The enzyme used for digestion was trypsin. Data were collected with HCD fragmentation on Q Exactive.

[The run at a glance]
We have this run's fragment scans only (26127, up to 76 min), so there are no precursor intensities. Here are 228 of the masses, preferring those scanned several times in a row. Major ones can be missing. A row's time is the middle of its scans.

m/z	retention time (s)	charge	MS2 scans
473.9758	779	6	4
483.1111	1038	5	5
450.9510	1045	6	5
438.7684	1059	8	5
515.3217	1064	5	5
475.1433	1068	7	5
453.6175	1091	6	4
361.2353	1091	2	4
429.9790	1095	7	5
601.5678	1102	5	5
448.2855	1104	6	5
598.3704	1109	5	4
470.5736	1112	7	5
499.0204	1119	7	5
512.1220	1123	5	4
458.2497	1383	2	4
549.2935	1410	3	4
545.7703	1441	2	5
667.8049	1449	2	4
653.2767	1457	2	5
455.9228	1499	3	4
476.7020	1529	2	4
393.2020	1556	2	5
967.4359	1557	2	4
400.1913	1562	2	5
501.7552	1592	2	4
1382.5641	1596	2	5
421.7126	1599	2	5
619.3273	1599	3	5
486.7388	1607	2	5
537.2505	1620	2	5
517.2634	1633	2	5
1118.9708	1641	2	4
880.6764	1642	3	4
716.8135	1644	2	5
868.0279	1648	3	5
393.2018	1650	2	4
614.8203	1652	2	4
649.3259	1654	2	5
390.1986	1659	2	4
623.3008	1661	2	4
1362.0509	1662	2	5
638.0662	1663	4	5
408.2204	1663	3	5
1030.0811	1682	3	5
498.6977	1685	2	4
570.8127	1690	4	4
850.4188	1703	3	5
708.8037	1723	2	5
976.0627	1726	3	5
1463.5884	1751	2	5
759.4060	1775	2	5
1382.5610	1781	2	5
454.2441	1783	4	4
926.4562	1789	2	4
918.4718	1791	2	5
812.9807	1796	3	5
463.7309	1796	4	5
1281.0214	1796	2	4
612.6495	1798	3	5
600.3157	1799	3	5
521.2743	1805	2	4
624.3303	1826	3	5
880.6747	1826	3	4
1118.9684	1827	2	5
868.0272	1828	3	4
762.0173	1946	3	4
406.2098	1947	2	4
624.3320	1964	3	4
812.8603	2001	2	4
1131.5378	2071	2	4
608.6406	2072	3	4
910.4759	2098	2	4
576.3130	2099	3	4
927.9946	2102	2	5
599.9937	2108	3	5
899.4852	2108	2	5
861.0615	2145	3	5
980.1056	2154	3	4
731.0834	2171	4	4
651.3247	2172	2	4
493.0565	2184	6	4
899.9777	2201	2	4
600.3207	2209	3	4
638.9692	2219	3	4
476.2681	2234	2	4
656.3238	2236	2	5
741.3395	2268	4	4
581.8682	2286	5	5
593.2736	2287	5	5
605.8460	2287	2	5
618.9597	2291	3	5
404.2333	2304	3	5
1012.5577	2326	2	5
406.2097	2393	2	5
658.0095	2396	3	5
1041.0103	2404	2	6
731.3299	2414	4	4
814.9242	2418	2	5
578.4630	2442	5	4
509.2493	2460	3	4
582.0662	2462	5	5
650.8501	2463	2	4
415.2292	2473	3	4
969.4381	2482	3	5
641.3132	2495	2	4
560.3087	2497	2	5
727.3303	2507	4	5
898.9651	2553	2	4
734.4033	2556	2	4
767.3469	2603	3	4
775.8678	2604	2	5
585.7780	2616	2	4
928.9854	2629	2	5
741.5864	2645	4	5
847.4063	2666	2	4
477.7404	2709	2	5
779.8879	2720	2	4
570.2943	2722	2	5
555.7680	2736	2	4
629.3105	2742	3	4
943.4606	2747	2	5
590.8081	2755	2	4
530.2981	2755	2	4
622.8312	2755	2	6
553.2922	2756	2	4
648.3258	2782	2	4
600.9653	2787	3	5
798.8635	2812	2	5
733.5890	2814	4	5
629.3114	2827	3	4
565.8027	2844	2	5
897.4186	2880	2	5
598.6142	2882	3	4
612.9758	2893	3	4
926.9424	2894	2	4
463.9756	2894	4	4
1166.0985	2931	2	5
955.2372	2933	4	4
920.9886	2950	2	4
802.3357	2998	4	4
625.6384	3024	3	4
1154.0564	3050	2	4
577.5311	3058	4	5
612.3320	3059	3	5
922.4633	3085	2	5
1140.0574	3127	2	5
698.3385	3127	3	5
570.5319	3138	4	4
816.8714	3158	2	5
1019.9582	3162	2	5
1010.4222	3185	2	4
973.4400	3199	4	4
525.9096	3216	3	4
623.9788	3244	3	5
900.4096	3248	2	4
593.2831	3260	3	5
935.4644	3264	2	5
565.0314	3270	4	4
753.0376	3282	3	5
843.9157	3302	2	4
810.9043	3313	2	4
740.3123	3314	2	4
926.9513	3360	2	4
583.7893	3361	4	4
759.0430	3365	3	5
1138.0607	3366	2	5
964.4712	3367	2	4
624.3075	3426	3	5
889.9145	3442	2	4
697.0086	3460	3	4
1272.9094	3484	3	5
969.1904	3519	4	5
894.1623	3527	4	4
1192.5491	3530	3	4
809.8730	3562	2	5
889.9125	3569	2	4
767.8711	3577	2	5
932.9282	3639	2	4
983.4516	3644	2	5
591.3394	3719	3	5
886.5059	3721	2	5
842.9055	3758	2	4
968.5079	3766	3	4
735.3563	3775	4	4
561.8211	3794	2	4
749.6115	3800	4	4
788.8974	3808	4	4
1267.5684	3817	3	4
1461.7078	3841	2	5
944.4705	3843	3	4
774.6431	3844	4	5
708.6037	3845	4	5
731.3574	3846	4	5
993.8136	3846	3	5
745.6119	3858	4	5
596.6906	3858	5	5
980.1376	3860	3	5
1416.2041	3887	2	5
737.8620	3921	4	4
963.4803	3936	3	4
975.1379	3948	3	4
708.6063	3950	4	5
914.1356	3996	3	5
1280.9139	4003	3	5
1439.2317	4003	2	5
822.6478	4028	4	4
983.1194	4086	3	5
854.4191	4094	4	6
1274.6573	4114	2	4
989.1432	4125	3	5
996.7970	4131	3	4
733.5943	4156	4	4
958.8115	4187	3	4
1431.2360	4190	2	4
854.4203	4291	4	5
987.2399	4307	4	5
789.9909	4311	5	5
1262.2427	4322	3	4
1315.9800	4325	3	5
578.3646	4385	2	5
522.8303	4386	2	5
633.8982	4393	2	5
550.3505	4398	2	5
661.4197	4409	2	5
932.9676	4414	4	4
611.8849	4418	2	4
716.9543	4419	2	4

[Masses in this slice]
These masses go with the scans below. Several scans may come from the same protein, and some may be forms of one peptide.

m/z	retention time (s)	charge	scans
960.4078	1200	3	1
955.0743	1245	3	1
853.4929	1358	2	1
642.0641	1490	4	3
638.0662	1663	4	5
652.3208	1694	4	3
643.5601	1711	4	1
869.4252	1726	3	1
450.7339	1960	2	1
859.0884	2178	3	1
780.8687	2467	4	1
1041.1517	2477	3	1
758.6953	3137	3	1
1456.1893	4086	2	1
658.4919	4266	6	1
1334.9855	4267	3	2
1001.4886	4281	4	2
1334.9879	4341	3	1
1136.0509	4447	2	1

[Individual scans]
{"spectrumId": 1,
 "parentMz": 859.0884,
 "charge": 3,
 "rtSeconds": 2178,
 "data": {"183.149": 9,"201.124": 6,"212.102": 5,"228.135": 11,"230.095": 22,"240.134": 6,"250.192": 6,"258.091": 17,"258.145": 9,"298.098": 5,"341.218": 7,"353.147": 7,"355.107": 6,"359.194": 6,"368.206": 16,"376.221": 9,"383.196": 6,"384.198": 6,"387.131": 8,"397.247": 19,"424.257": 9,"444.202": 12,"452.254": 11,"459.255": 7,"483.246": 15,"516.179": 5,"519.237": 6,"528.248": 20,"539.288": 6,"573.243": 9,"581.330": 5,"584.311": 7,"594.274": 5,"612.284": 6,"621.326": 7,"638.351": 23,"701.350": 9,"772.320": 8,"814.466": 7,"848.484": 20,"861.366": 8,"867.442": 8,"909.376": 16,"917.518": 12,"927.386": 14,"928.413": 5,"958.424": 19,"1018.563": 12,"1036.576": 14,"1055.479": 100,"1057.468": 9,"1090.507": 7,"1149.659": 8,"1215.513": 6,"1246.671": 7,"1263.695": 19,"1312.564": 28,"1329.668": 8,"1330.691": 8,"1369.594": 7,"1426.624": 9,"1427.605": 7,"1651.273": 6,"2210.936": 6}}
Proposed sequence: [Delta:H(2)C(2)]-KLEPSGPISTINPC[Carbamidomethyl]PPC[Carbamidomethyl]KEC[Carbamidomethyl]HK
Certainty: fairly confident
Annotation:
201.124: IS internal
212.102: NP internal
228.135: IN internal
230.095: PC[Carbamidomethyl]-CO internal
240.134: KE-H2O internal
250.192: b2-H2O
258.091: PC[Carbamidomethyl] internal
258.145: KE internal
298.098: C[Carbamidomethyl]H internal
359.194: b7-H2O^2
368.206: b7^2
397.247: b3
444.202: y3
452.254: PSGPI internal
459.255: b9-H2O^2
519.237: y8-H2O^2
528.248: y8^2
539.288: PSGPIS internal
573.243: y4
581.330: b5
612.284: PPC[Carbamidomethyl]KE internal
621.326: b6-NH3
638.351: b6
701.350: y5
848.484: b8
861.366: y6
917.518: b9-H2O
958.424: y7
1018.563: b10-H2O
1036.576: b10
1055.479: y8
1149.659: b11
1215.513: y9
1246.671: b12-NH3
1263.695: b12
1312.564: y10
1426.624: y11

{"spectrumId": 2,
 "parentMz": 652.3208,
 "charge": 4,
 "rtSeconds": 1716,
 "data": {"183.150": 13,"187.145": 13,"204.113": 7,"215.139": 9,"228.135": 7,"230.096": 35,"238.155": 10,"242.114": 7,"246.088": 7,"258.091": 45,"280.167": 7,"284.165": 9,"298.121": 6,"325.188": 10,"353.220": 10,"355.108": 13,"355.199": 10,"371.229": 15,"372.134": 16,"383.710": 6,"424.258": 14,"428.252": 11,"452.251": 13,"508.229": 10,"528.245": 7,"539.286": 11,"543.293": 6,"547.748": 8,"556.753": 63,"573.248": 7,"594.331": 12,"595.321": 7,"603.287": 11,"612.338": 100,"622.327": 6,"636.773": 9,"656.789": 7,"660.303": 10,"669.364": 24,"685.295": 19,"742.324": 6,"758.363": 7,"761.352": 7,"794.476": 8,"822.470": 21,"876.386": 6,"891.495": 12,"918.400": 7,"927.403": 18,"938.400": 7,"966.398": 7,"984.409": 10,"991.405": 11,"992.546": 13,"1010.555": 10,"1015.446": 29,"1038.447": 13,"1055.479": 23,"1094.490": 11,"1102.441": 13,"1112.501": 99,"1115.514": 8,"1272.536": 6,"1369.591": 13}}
Proposed sequence: KLEPSGPISTINPC[Carbamidomethyl]PPC[Carbamidomethyl]K[Carbamidomethyl]EC[Carbamidomethyl]HK
Certainty: leaning
Annotation:
187.145: TI-CO internal
215.139: TI internal
228.135: IN internal
230.096: PC[Carbamidomethyl]-CO internal
242.114: PSG internal
258.091: PC[Carbamidomethyl] internal
325.188: INP internal
353.220: b3-H2O
355.199: b7^2
371.229: b3
372.134: NPC[Carbamidomethyl] internal
452.251: PSGPI internal
508.229: y7^2
539.286: PSGPIS internal
547.748: y8-H2O^2
556.753: y8^2
573.248: y4
594.331: b6-H2O
612.338: b6
636.773: y9^2
685.295: y10^2
742.324: y11^2
758.363: y5
794.476: a8
822.470: b8
891.495: b9-H2O
918.400: y6
992.546: b10-H2O
1010.555: b10
1015.446: y7
1094.490: y8-H2O
1112.501: y8
1272.536: y9
1369.591: y10

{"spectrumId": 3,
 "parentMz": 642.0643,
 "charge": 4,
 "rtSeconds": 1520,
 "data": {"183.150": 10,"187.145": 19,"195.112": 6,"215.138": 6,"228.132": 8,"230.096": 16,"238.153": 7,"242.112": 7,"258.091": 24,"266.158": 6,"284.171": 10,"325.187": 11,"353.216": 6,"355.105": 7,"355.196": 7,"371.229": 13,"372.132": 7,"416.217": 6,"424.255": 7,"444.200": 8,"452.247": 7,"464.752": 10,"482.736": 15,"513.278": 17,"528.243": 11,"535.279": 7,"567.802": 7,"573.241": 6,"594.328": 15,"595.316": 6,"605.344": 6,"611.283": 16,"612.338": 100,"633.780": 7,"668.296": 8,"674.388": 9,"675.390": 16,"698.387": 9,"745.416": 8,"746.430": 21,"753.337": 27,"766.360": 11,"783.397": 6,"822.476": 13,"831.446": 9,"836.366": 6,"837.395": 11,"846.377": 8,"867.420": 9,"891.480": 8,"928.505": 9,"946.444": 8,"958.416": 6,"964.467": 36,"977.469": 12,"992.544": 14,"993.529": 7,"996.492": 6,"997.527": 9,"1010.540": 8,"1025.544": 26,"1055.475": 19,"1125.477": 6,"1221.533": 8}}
Proposed sequence: KLEPSGPISTINP[Oxidation]C[Carbamidomethyl]PPC[Carbamidomethyl]KEC[Carbamidomethyl]HK
Certainty: tentative
Annotation:
242.112: PSG internal
266.158: y2-H2O
284.171: y2
353.216: b3-H2O
355.196: b7^2
371.229: b3
444.200: y3
452.247: PSGPI internal
528.243: y8^2
573.241: y4
594.328: b6-H2O
595.316: b6-NH3
612.338: b6
822.476: b8
891.480: b9-H2O
958.416: y7
977.469: y16^2
992.544: b10-H2O
993.529: b10-NH3
1010.540: b10
1055.475: y8

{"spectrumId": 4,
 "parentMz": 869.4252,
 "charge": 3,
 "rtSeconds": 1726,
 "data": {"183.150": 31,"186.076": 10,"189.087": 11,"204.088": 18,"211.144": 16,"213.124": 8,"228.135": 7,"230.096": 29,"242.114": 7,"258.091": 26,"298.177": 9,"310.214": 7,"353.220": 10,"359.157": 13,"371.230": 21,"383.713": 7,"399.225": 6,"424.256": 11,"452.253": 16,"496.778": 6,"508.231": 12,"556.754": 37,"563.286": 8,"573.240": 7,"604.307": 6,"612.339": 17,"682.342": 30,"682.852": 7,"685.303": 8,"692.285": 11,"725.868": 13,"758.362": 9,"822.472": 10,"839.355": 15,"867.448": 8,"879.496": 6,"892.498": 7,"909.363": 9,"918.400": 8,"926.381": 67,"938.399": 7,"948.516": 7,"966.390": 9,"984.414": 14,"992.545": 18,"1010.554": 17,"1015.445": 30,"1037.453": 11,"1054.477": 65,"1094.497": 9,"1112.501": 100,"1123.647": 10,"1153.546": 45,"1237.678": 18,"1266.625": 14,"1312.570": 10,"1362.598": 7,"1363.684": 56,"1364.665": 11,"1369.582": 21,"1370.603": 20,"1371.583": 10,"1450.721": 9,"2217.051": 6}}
Proposed sequence: KLEPSGPISTINPC[Carbamidomethyl]PPC[Carbamidomethyl]K[Carbamidomethyl]EC[Carbamidomethyl]HK
Certainty: leaning
Annotation:
242.114: PSG internal
298.177: PIS internal
353.220: b3-H2O
371.230: b3
399.225: PIST internal
452.253: PSGPI internal
496.778: b10-H2O^2
508.231: y7^2
556.754: y8^2
573.240: y4
612.339: b6
685.303: y10^2
758.362: y5
822.472: b8
918.400: y6
992.545: b10-H2O
1010.554: b10
1015.445: y7
1094.497: y8-H2O
1112.501: y8
1123.647: b11
1153.546: b20-NH3^2
1237.678: b12
1369.582: y10

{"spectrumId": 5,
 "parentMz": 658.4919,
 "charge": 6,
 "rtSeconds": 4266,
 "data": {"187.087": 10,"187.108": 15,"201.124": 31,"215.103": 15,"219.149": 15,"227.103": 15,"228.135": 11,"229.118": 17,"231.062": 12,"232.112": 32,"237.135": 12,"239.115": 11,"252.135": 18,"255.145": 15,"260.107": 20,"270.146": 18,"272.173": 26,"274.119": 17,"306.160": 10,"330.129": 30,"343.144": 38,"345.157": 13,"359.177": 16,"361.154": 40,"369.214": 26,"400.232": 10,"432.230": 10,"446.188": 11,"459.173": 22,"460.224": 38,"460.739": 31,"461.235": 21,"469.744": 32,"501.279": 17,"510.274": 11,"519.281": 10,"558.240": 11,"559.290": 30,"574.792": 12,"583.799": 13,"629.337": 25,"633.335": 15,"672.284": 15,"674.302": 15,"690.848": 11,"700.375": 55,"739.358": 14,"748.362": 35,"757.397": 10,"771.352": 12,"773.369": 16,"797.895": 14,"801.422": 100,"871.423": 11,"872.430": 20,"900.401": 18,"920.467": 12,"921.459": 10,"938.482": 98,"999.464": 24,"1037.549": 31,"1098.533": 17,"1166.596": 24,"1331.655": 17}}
Proposed sequence: VTC[Carbamidomethyl]VVVDISKDDPEVQFSWFVDDVEVHTAQTQPR
Certainty: confident
Annotation:
187.108: VD-CO internal
201.124: b2
215.103: VD internal
227.103: PE internal
228.135: VQ internal
229.118: DI internal
231.062: DD internal
232.112: C[Carbamidomethyl]V-CO internal
237.135: VH internal
239.115: HT internal
255.145: y2-NH3
260.107: C[Carbamidomethyl]V internal
272.173: y2
274.119: SW internal
330.129: VDD internal
343.144: b3-H2O
359.177: C[Carbamidomethyl]VV internal
361.154: b3
400.232: y3
432.230: a4
446.188: SKDD internal
459.173: DDVE internal
460.224: b4
460.739: y8-H2O^2
461.235: y8-NH3^2
469.744: y8^2
501.279: y4
510.274: y9-H2O^2
519.281: y9^2
559.290: b5
574.792: y10-H2O^2
583.799: y10^2
629.337: y5
633.335: y11^2
690.848: y12^2
700.375: y6
739.358: y13-H2O^2
748.362: y13^2
797.895: y14^2
801.422: y7
871.423: y15^2
872.430: y22^3
920.467: y8-H2O
921.459: y8-NH3
938.482: y8
999.464: y17-NH3^2
1037.549: y9
1166.596: y10
1331.655: b12

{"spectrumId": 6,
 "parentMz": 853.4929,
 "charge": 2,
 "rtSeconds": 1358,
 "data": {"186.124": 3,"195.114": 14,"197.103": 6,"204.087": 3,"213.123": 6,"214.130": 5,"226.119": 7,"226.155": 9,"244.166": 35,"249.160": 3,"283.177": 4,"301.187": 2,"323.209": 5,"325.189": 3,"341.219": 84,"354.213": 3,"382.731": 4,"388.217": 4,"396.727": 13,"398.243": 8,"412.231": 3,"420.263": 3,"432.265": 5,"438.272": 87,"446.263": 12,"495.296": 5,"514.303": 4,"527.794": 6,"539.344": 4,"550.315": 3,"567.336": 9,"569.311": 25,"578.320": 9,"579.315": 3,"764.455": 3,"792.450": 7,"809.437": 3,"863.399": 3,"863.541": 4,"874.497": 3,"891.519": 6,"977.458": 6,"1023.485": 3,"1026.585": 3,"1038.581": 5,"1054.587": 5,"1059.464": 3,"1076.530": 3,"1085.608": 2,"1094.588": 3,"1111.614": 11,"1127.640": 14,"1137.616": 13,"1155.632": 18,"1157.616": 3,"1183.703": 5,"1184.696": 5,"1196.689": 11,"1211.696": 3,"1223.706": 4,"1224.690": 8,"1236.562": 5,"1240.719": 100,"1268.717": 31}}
Proposed sequence: GRPK[Carbamidomethyl]APQVYTIPPPK
Certainty: leaning
Annotation:
195.114: PP internal
197.103: b2-NH3
214.130: b2
226.119: PQ internal
226.155: y2-H2O
244.166: y2
283.177: PK[Carbamidomethyl] internal
323.209: y3-H2O
325.189: PQV internal
341.219: y3
354.213: PK[Carbamidomethyl]A internal
388.217: b7-NH3^2
396.727: b7^2
420.263: y4-H2O
438.272: y4
446.263: b8^2
527.794: b9^2
539.344: a5
550.315: b5-NH3
567.336: b5
569.311: b10-H2O^2
578.320: b10^2
764.455: a7
792.450: b7
874.497: b8-NH3
891.519: b8
1026.585: a9
1054.587: b9
1127.640: a10
1137.616: b10-H2O
1155.632: b10
1240.719: a11
1268.717: b11

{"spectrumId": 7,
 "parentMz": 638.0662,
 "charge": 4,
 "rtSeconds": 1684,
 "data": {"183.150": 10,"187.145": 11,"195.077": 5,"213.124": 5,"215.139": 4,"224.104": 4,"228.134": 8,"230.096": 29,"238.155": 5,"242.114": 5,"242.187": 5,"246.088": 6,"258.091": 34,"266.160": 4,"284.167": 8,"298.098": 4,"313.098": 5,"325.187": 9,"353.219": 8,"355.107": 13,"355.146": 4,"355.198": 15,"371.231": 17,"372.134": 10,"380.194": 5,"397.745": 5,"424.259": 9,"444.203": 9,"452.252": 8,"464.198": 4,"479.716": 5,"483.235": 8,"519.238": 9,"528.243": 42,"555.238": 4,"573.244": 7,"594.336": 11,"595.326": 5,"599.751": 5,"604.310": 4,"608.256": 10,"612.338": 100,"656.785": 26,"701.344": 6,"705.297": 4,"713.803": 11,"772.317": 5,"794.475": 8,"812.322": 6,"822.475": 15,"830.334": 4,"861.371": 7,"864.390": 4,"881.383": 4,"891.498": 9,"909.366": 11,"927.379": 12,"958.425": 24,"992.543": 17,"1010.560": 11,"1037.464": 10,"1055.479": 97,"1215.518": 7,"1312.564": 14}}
Against scan 1, the neutral mass is about 26.01 Da lighter. The peaks in common include scan 1's y4, y5, y6, y7, y8, y8^2, y9 and y10. Shifted by that mass, divided by the ion's charge: scan 1's b3 to 371.231, b6 to 612.338, b7^2 to 355.198, b8 to 822.475, b10 to 1010.560.
Proposed sequence: KLEPSGPISTINPC[Carbamidomethyl]PPC[Carbamidomethyl]KEC[Carbamidomethyl]HK
Certainty: confident
Annotation:
187.145: TI-CO internal
215.139: TI internal
224.104: PSG-H2O internal
228.134: IN internal
230.096: PC[Carbamidomethyl]-CO internal
242.114: PSG internal
242.187: b2
258.091: PC[Carbamidomethyl] internal
266.160: y2-H2O
298.098: C[Carbamidomethyl]H internal
325.187: INP internal
353.219: b3-H2O
355.146: PC[Carbamidomethyl]P internal
355.198: b7^2
371.231: b3
372.134: NPC[Carbamidomethyl] internal
444.203: y3
452.252: PSGPI internal
479.716: y7^2
519.238: y8-H2O^2
528.243: y8^2
555.238: y4-H2O
573.244: y4
599.751: y9-NH3^2
608.256: y9^2
612.338: b6
656.785: y10^2
701.344: y5
705.297: y11-NH3^2
713.803: y11^2
772.317: PPC[Carbamidomethyl]KEC[Carbamidomethyl] internal
794.475: a8
812.322: PC[Carbamidomethyl]KEC[Carbamidomethyl]H internal
822.475: b8
861.371: y6
864.390: y14^2
891.498: b9-H2O
958.425: y7
992.543: b10-H2O
1010.560: b10
1037.464: y8-H2O
1055.479: y8
1215.518: y9
1312.564: y10

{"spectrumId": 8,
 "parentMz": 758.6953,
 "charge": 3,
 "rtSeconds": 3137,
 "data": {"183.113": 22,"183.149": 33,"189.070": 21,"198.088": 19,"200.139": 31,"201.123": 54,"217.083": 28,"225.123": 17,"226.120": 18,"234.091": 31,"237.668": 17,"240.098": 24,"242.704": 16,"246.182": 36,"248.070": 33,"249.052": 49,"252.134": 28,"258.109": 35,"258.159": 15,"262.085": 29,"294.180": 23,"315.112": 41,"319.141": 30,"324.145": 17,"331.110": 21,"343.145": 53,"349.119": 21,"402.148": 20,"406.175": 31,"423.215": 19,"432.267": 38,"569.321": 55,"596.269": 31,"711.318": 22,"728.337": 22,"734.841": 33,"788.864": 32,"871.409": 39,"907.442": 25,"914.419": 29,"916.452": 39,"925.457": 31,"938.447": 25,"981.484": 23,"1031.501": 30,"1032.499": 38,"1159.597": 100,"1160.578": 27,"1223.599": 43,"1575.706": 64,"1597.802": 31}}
Proposed sequence: LSC[Carbamidomethyl]TASGFNIKDTYM[Oxidation]HWVK
Certainty: fairly confident
Annotation:
183.113: b2-H2O
201.123: b2
246.182: y2
319.141: GFN internal
331.110: SC[Carbamidomethyl]T-H2O internal
343.145: b3-H2O
349.119: SC[Carbamidomethyl]T internal
406.175: SGFN internal
423.215: HWV internal
432.267: y3
569.321: y4
871.409: y14^2
1031.501: y8-CH4SO
1032.499: y8-CH4SO iso1
1159.597: y9-CH4SO
1223.599: y9
1597.802: y12

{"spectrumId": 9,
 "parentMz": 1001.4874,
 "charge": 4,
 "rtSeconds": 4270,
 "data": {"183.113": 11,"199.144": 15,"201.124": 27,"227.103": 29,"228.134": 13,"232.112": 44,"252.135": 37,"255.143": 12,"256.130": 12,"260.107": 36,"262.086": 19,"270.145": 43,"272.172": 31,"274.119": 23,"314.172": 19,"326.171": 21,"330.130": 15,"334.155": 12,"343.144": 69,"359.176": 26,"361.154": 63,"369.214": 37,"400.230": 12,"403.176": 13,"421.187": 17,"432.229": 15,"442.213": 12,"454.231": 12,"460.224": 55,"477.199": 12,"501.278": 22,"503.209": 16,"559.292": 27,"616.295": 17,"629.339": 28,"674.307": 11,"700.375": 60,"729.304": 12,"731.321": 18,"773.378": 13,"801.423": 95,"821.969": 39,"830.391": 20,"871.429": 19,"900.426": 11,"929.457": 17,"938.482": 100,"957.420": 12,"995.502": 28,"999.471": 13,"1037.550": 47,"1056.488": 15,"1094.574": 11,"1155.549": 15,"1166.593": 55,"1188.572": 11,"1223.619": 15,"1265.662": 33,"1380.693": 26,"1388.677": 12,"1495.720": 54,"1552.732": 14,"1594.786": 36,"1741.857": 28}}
Proposed sequence: VTC[Carbamidomethyl]VVVDISK[Carbamidomethyl]DDPEVQFSWFVDDVEVHTAQTQPR
Certainty: tentative
Could also be: VTC[Carbamidomethyl]VVVDISKD[Carbamidomethyl]DPEVQFSWFVDDVEVHTAQTQPR (doubtful); VTC[Carbamidomethyl]VVVDISKDD[Carbamidomethyl]PEVQFSWFVDDVEVHTAQTQPR (doubtful)
The doubt is over which residue is modified.
Annotation (top candidate):
183.113: b2-H2O
199.144: VV internal
201.124: b2
227.103: PE internal
228.134: VQ internal
232.112: C[Carbamidomethyl]V-CO internal
255.143: y2-NH3
260.107: C[Carbamidomethyl]V internal
262.086: TC[Carbamidomethyl] internal
272.172: y2
274.119: SW internal
314.172: VVD internal
326.171: PEV internal
330.130: VDD internal
334.155: WF internal
343.144: b3-H2O
359.176: C[Carbamidomethyl]VV internal
361.154: b3
400.230: y3
403.176: FSW-H2O internal
421.187: FSW internal
432.229: a4
442.213: b4-H2O
454.231: PEVQ internal
460.224: b4
477.199: FVDD internal
501.278: y4
503.209: SK[Carbamidomethyl]DD internal
559.292: b5
629.339: y5
700.375: y6
801.423: y7
871.429: y15^2
938.482: y8
999.471: y17-NH3^2
1037.550: y9
1166.593: y10
1265.662: y11
1380.693: y12
1388.677: b12
1495.720: y13
1594.786: y14
1741.857: y15

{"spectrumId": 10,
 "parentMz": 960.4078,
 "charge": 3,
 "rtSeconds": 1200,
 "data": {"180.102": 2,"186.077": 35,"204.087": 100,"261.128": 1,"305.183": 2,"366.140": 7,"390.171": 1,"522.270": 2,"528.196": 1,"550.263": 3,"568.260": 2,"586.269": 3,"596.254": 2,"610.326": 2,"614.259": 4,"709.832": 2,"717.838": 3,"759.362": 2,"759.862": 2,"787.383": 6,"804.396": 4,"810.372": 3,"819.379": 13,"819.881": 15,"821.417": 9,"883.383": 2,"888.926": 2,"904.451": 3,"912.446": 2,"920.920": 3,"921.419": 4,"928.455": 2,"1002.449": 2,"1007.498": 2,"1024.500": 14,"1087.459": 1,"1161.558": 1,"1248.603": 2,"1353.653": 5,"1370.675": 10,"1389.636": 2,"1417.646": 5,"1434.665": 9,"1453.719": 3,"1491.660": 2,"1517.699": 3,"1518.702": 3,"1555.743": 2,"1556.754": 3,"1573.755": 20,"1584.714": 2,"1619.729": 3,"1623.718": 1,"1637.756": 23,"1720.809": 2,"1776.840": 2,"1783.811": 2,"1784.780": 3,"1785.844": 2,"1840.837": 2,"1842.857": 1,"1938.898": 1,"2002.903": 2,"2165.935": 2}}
Proposed sequence: IM[Oxidation]ESHPN[Glycan:HexNAc4Hex3Fuc1]GTFSAK
Certainty: fairly confident
Annotation:
186.077: HexNAc-H2O
204.087: HexNAc
261.128: b2
305.183: y3
366.140: HexHexNAc
390.171: b3
528.196: Hex2HexNAc
550.263: b5-CH4SO
586.269: a5
596.254: b5-H2O
610.326: y6
614.259: b5
717.838: Y0^2
804.396: y8-NH3
819.379: Y1^2
819.881: Y1^2 iso1
821.417: y8
920.920: Y2^2
921.419: Y2^2 iso1
1434.665: Y0
1637.756: Y1
1783.811: Y1+Fuc
1840.837: Y2
2002.903: Y3

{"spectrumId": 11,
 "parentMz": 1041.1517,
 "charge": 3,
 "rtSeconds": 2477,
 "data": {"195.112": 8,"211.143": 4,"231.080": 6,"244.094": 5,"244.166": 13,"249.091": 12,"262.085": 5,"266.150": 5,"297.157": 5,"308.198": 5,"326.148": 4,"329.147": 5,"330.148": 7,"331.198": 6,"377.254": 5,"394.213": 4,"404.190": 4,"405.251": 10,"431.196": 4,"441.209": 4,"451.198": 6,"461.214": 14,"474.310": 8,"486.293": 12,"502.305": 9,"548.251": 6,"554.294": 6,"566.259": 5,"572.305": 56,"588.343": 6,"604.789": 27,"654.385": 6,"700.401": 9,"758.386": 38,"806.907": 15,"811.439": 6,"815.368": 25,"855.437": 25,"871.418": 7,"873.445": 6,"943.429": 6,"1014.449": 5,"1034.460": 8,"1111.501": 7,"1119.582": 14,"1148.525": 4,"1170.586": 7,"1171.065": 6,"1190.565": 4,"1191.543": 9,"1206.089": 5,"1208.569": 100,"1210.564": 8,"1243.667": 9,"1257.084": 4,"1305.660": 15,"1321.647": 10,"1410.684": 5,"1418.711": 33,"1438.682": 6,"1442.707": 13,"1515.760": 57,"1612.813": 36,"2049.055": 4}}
Proposed sequence: VTM[Oxidation]TC[Carbamidomethyl]TASSSVSSSYLHWYQQKPGSSPK with an M+1 precursor
Certainty: fairly confident
Annotation:
244.166: y2
329.147: PGSS internal
330.148: b3-H2O
331.198: y3
431.196: b4-H2O
554.294: y6-H2O
572.305: y6
700.401: y7
811.439: y8-NH3
1119.582: y10
1206.089: y22^2
1305.660: y11

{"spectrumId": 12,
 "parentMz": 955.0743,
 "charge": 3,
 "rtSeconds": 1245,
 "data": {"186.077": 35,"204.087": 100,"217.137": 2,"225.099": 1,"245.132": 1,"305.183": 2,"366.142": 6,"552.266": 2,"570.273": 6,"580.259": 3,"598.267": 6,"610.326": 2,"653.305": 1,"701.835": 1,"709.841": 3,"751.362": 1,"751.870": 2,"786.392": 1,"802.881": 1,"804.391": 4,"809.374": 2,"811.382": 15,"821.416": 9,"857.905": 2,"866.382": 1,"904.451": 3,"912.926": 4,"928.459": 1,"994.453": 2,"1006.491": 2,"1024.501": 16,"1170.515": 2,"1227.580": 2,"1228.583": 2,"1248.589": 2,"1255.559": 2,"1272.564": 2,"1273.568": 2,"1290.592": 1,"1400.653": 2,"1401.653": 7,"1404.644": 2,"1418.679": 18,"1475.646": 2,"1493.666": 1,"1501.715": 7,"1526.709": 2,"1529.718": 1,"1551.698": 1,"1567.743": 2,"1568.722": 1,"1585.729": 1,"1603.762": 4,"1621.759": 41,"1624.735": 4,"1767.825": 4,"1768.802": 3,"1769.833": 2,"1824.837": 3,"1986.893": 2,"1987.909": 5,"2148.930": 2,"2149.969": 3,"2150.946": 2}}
Proposed sequence: IMESHPN[Glycan:HexNAc4Hex3Fuc1]GTFSAK
Certainty: fairly confident
Annotation:
186.077: HexNAc-H2O
204.087: HexNAc
217.137: a2
225.099: SH internal
245.132: b2
305.183: y3
366.142: HexHexNAc
570.273: a5
580.259: b5-H2O
598.267: b5
610.326: y6
653.305: y12^2
709.841: Y0^2
804.391: y8-NH3
809.374: b7
811.382: Y1^2
821.416: y8
866.382: b8
912.926: Y2^2
1255.559: b12-NH3
1272.564: b12
1273.568: b12 iso1
1418.679: Y0
1621.759: Y1
1767.825: Y1+Fuc
1824.837: Y2
1986.893: Y3
1987.909: Y3 iso1
2148.930: Y4

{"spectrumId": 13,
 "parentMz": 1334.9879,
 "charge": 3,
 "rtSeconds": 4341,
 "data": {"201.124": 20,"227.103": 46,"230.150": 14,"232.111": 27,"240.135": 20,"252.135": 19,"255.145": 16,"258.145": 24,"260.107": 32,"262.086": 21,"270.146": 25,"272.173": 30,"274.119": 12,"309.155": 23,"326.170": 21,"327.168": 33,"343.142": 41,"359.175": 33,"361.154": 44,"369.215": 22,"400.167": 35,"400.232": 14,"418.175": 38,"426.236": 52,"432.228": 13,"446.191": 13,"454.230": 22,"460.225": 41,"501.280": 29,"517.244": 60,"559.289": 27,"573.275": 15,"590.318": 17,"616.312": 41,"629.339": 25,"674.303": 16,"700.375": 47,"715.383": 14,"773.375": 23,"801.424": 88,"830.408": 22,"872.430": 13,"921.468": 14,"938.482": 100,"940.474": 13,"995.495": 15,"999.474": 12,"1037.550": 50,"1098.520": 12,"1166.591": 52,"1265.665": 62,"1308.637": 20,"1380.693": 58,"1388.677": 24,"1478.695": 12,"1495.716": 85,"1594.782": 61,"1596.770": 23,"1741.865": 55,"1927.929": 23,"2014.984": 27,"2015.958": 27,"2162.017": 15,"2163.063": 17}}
Proposed sequence: unknown

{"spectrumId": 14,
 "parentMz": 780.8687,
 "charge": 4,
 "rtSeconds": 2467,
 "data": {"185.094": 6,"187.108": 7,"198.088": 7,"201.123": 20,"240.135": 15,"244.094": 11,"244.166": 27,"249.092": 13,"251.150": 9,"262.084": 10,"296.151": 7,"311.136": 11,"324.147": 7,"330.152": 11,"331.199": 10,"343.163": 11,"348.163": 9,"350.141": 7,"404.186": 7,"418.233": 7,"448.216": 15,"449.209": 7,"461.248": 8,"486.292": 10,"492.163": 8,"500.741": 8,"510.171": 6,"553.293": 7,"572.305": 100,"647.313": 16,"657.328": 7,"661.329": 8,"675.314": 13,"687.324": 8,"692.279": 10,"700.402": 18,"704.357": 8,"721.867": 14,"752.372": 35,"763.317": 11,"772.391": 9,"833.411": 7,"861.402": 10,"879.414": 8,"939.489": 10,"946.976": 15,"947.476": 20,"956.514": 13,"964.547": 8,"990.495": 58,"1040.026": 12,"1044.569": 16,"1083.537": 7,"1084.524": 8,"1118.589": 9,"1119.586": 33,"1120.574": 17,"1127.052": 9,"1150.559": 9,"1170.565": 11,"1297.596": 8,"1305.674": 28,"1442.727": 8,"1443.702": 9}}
Proposed sequence: VTM[Oxidation]TC[Carbamidomethyl]TASSSVSSSYLHWYQQKPGSSPK
Certainty: confident
Annotation:
185.094: SP internal
187.108: SV internal
201.123: b2
244.166: y2
249.092: TM[Oxidation] internal
251.150: LH internal
296.151: HW-CO internal
324.147: HW internal
330.152: b3-H2O
331.199: y3
348.163: b3
350.141: TM[Oxidation]T internal
418.233: y4
449.209: b4
510.171: TM[Oxidation]TC[Carbamidomethyl] internal
572.305: y6
692.279: b6-H2O
700.402: y7
721.867: y12^2
763.317: b7-H2O
939.489: y9-NH3
946.976: y16^2
947.476: y16^2 iso1
956.514: y9
990.495: y17^2
1040.026: y18^2
1083.537: y19^2
1119.586: y10
1127.052: y20^2
1170.565: y21^2
1305.674: y11
1442.727: y12

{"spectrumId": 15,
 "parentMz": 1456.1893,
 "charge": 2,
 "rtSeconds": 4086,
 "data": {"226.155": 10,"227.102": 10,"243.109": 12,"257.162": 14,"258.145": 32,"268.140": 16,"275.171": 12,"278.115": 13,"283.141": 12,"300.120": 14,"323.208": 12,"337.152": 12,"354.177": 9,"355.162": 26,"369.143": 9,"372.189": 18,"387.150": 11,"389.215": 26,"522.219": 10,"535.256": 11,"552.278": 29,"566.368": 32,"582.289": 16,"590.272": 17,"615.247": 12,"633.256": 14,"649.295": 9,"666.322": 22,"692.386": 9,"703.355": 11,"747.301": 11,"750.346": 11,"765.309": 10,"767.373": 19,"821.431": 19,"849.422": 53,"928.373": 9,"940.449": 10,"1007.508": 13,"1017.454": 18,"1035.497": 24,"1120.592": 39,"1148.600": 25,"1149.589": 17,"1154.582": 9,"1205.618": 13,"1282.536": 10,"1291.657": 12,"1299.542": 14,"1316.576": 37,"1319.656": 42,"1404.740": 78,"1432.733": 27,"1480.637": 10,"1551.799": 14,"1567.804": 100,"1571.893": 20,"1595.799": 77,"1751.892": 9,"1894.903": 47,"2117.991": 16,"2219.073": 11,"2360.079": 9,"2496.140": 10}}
Proposed sequence: [Gln->pyro-Glu]-QRPGQGLEWIGNIYPSDSYTNYNQK
Certainty: confident
Annotation:
243.109: NQ internal
257.162: y2-H2O
258.145: y2-NH3
268.140: b2
275.171: y2
278.115: NY internal
283.141: PGQ internal
300.120: PSD internal
372.189: y3-NH3
387.150: PSDS internal
389.215: y3
535.256: y4-NH3
552.278: y4
582.289: PGQGLE internal
590.272: b6-NH3
649.295: y5-NH3
666.322: y5
703.355: b7-NH3
750.346: y6-NH3
767.373: y6
821.431: a8
849.422: b8
1007.508: a9
1017.454: y8
1035.497: b9
1120.592: a10
1148.600: b10
1205.618: b11
1291.657: a12
1299.542: y11-NH3
1316.576: y11
1319.656: b12
1404.740: a13
1432.733: b13
1567.804: a14
1595.799: b14
1894.903: b17
2360.079: b21

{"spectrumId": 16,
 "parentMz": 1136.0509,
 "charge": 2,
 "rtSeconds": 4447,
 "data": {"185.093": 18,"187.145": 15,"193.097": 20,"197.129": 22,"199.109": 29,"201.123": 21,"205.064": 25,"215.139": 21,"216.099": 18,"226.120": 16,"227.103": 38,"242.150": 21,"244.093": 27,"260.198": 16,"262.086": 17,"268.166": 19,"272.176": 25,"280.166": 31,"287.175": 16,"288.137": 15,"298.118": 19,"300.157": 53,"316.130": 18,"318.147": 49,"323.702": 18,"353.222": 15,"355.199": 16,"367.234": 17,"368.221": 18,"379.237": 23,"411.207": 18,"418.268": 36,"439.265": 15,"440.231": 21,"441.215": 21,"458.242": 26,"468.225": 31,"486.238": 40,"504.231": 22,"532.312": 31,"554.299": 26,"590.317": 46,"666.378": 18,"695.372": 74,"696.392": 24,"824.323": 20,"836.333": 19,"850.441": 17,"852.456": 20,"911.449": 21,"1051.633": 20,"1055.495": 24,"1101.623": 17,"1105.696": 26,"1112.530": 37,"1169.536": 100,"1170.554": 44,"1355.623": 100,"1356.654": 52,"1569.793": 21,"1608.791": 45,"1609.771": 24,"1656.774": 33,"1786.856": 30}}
Proposed sequence: GLEWLGM[Oxidation]IWGGGSTDYNSALK
Certainty: fairly confident
Annotation:
260.198: y2
300.157: b3
318.147: LGM[Oxidation] internal
418.268: y4
458.242: a4
468.225: b4-H2O
486.238: b4
504.231: WLGM[Oxidation] internal
532.312: y5
695.372: y6
911.449: y8
1055.495: y10
1112.530: y11
1169.536: y12
1355.623: y13

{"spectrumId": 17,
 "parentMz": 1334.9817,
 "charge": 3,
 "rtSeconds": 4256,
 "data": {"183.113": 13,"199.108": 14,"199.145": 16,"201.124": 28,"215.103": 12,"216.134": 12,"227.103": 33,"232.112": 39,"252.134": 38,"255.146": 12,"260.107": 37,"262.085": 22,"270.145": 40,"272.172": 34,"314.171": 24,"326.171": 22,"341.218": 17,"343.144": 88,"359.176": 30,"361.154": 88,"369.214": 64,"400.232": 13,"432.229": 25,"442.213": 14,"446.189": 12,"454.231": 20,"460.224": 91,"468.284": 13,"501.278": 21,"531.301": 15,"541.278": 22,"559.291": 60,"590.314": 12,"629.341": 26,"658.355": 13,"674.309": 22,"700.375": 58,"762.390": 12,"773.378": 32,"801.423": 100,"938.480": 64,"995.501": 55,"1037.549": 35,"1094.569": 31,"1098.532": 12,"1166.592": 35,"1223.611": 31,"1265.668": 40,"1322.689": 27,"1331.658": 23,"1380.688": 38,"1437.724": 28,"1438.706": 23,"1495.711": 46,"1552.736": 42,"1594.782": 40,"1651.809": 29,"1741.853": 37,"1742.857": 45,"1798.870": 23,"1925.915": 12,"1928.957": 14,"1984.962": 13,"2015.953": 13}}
Proposed sequence: VTC[Carbamidomethyl]VVVDISKDDPEVQFSWFVD[Carbamidomethyl]DVEVHTAQTQPR
Certainty: tentative
Could also be: VTC[Carbamidomethyl]VVVDISKDDPEVQFSWFVDD[Carbamidomethyl]VEVHTAQTQPR (doubtful); VTC[Carbamidomethyl]VVVDISKDDPE[Carbamidomethyl]VQFSWFVDDVEVHTAQTQPR (doubtful)
The doubt is over which residue is modified.
Annotation (top candidate):
183.113: b2-H2O
199.108: PE-CO internal
199.145: VV internal
201.124: b2
215.103: VD internal
216.134: SK internal
227.103: PE internal
232.112: C[Carbamidomethyl]V-CO internal
255.146: y2-NH3
260.107: C[Carbamidomethyl]V internal
262.085: TC[Carbamidomethyl] internal
272.172: y2
314.171: VVD internal
326.171: PEV internal
343.144: b3-H2O
359.176: C[Carbamidomethyl]VV internal
361.154: b3
400.232: y3
432.229: a4
442.213: b4-H2O
446.189: SKDD internal
454.231: PEVQ internal
460.224: b4
501.278: y4
541.278: b5-H2O
559.291: b5
629.341: y5
658.355: b6
700.375: y6
801.423: y7
938.480: y8
1037.549: y9
1166.592: y10
1265.668: y11
1331.658: b12
1380.688: y12
1552.736: y13
1651.809: y14
1798.870: y15
1984.962: y16

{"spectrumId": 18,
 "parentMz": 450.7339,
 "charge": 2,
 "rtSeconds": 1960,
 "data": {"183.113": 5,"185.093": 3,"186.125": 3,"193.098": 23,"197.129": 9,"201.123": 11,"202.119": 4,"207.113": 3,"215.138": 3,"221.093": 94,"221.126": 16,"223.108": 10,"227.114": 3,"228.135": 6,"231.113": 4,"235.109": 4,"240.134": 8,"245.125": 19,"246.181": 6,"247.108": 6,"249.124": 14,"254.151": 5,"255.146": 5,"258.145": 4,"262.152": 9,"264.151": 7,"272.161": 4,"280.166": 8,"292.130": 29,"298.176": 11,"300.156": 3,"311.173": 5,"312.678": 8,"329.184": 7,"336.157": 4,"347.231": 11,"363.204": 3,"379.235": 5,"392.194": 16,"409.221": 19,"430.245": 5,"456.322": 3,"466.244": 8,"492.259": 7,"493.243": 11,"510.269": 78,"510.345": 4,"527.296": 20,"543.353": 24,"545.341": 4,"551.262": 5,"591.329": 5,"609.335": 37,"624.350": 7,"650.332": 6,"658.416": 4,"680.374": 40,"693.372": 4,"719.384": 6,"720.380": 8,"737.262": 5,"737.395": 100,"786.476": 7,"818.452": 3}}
Proposed sequence: YGAVTFSR
Certainty: confident
Annotation:
183.113: VT-H2O internal
193.098: a2
201.123: VT internal
207.113: FS-CO internal
221.093: b2
228.135: GAV internal
231.113: TF-H2O internal
235.109: FS internal
245.125: y2-NH3
249.124: TF internal
254.151: AVT-H2O internal
262.152: y2
272.161: AVT internal
292.130: b3
329.184: GAVT internal
336.157: TFS internal
392.194: y3-NH3
409.221: y3
492.259: y4-H2O
493.243: y4-NH3
510.269: y4
591.329: y5-H2O
609.335: y5
680.374: y6
719.384: y7-H2O
737.395: y7

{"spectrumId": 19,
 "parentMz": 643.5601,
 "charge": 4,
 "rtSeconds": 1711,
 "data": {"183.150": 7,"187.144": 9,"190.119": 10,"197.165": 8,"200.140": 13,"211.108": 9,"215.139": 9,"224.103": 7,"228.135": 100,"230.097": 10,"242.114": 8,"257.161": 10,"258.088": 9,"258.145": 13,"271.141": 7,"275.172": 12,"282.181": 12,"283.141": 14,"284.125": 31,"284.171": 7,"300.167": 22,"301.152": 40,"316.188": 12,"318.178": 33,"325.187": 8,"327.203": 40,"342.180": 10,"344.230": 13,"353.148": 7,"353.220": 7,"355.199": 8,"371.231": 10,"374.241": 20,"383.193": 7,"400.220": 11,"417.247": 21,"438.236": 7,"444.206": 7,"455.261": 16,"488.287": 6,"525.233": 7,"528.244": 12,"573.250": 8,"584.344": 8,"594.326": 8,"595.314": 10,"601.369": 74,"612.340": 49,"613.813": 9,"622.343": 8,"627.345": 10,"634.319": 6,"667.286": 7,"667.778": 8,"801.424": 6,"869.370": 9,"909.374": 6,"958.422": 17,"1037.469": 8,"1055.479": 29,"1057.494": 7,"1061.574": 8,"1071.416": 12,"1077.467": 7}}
Proposed sequence: no confident match

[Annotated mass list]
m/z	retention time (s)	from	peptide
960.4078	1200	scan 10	IM[Oxidation]ESHPN[Glycan:HexNAc4Hex3Fuc1]GTFSAK
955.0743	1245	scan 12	IMESHPN[Glycan:HexNAc4Hex3Fuc1]GTFSAK
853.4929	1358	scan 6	GRPK[Carbamidomethyl]APQVYTIPPPK (uncertain)
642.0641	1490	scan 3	KLEPSGPISTINP[Oxidation]C[Carbamidomethyl]PPC[Carbamidomethyl]KEC[Carbamidomethyl]HK (only a guess)
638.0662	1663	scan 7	KLEPSGPISTINPC[Carbamidomethyl]PPC[Carbamidomethyl]KEC[Carbamidomethyl]HK
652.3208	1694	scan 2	KLEPSGPISTINPC[Carbamidomethyl]PPC[Carbamidomethyl]K[Carbamidomethyl]EC[Carbamidomethyl]HK (uncertain)
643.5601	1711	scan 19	unknown
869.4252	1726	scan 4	KLEPSGPISTINPC[Carbamidomethyl]PPC[Carbamidomethyl]K[Carbamidomethyl]EC[Carbamidomethyl]HK (uncertain)
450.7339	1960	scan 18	YGAVTFSR
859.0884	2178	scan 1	[Delta:H(2)C(2)]-KLEPSGPISTINPC[Carbamidomethyl]PPC[Carbamidomethyl]KEC[Carbamidomethyl]HK
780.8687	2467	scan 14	VTM[Oxidation]TC[Carbamidomethyl]TASSSVSSSYLHWYQQKPGSSPK
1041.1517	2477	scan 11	VTM[Oxidation]TC[Carbamidomethyl]TASSSVSSSYLHWYQQKPGSSPK with an M+1 precursor
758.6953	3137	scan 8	LSC[Carbamidomethyl]TASGFNIKDTYM[Oxidation]HWVK
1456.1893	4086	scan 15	[Gln->pyro-Glu]-QRPGQGLEWIGNIYPSDSYTNYNQK
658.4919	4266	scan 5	VTC[Carbamidomethyl]VVVDISKDDPEVQFSWFVDDVEVHTAQTQPR
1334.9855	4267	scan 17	VTC[Carbamidomethyl]VVVDISKDDPEVQFSWFVD[Carbamidomethyl]DVEVHTAQTQPR (only a guess)
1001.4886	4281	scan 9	VTC[Carbamidomethyl]VVVDISK[Carbamidomethyl]DDPEVQFSWFVDDVEVHTAQTQPR (only a guess)
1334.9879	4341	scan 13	unknown
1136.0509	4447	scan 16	GLEWLGM[Oxidation]IWGGGSTDYNSALK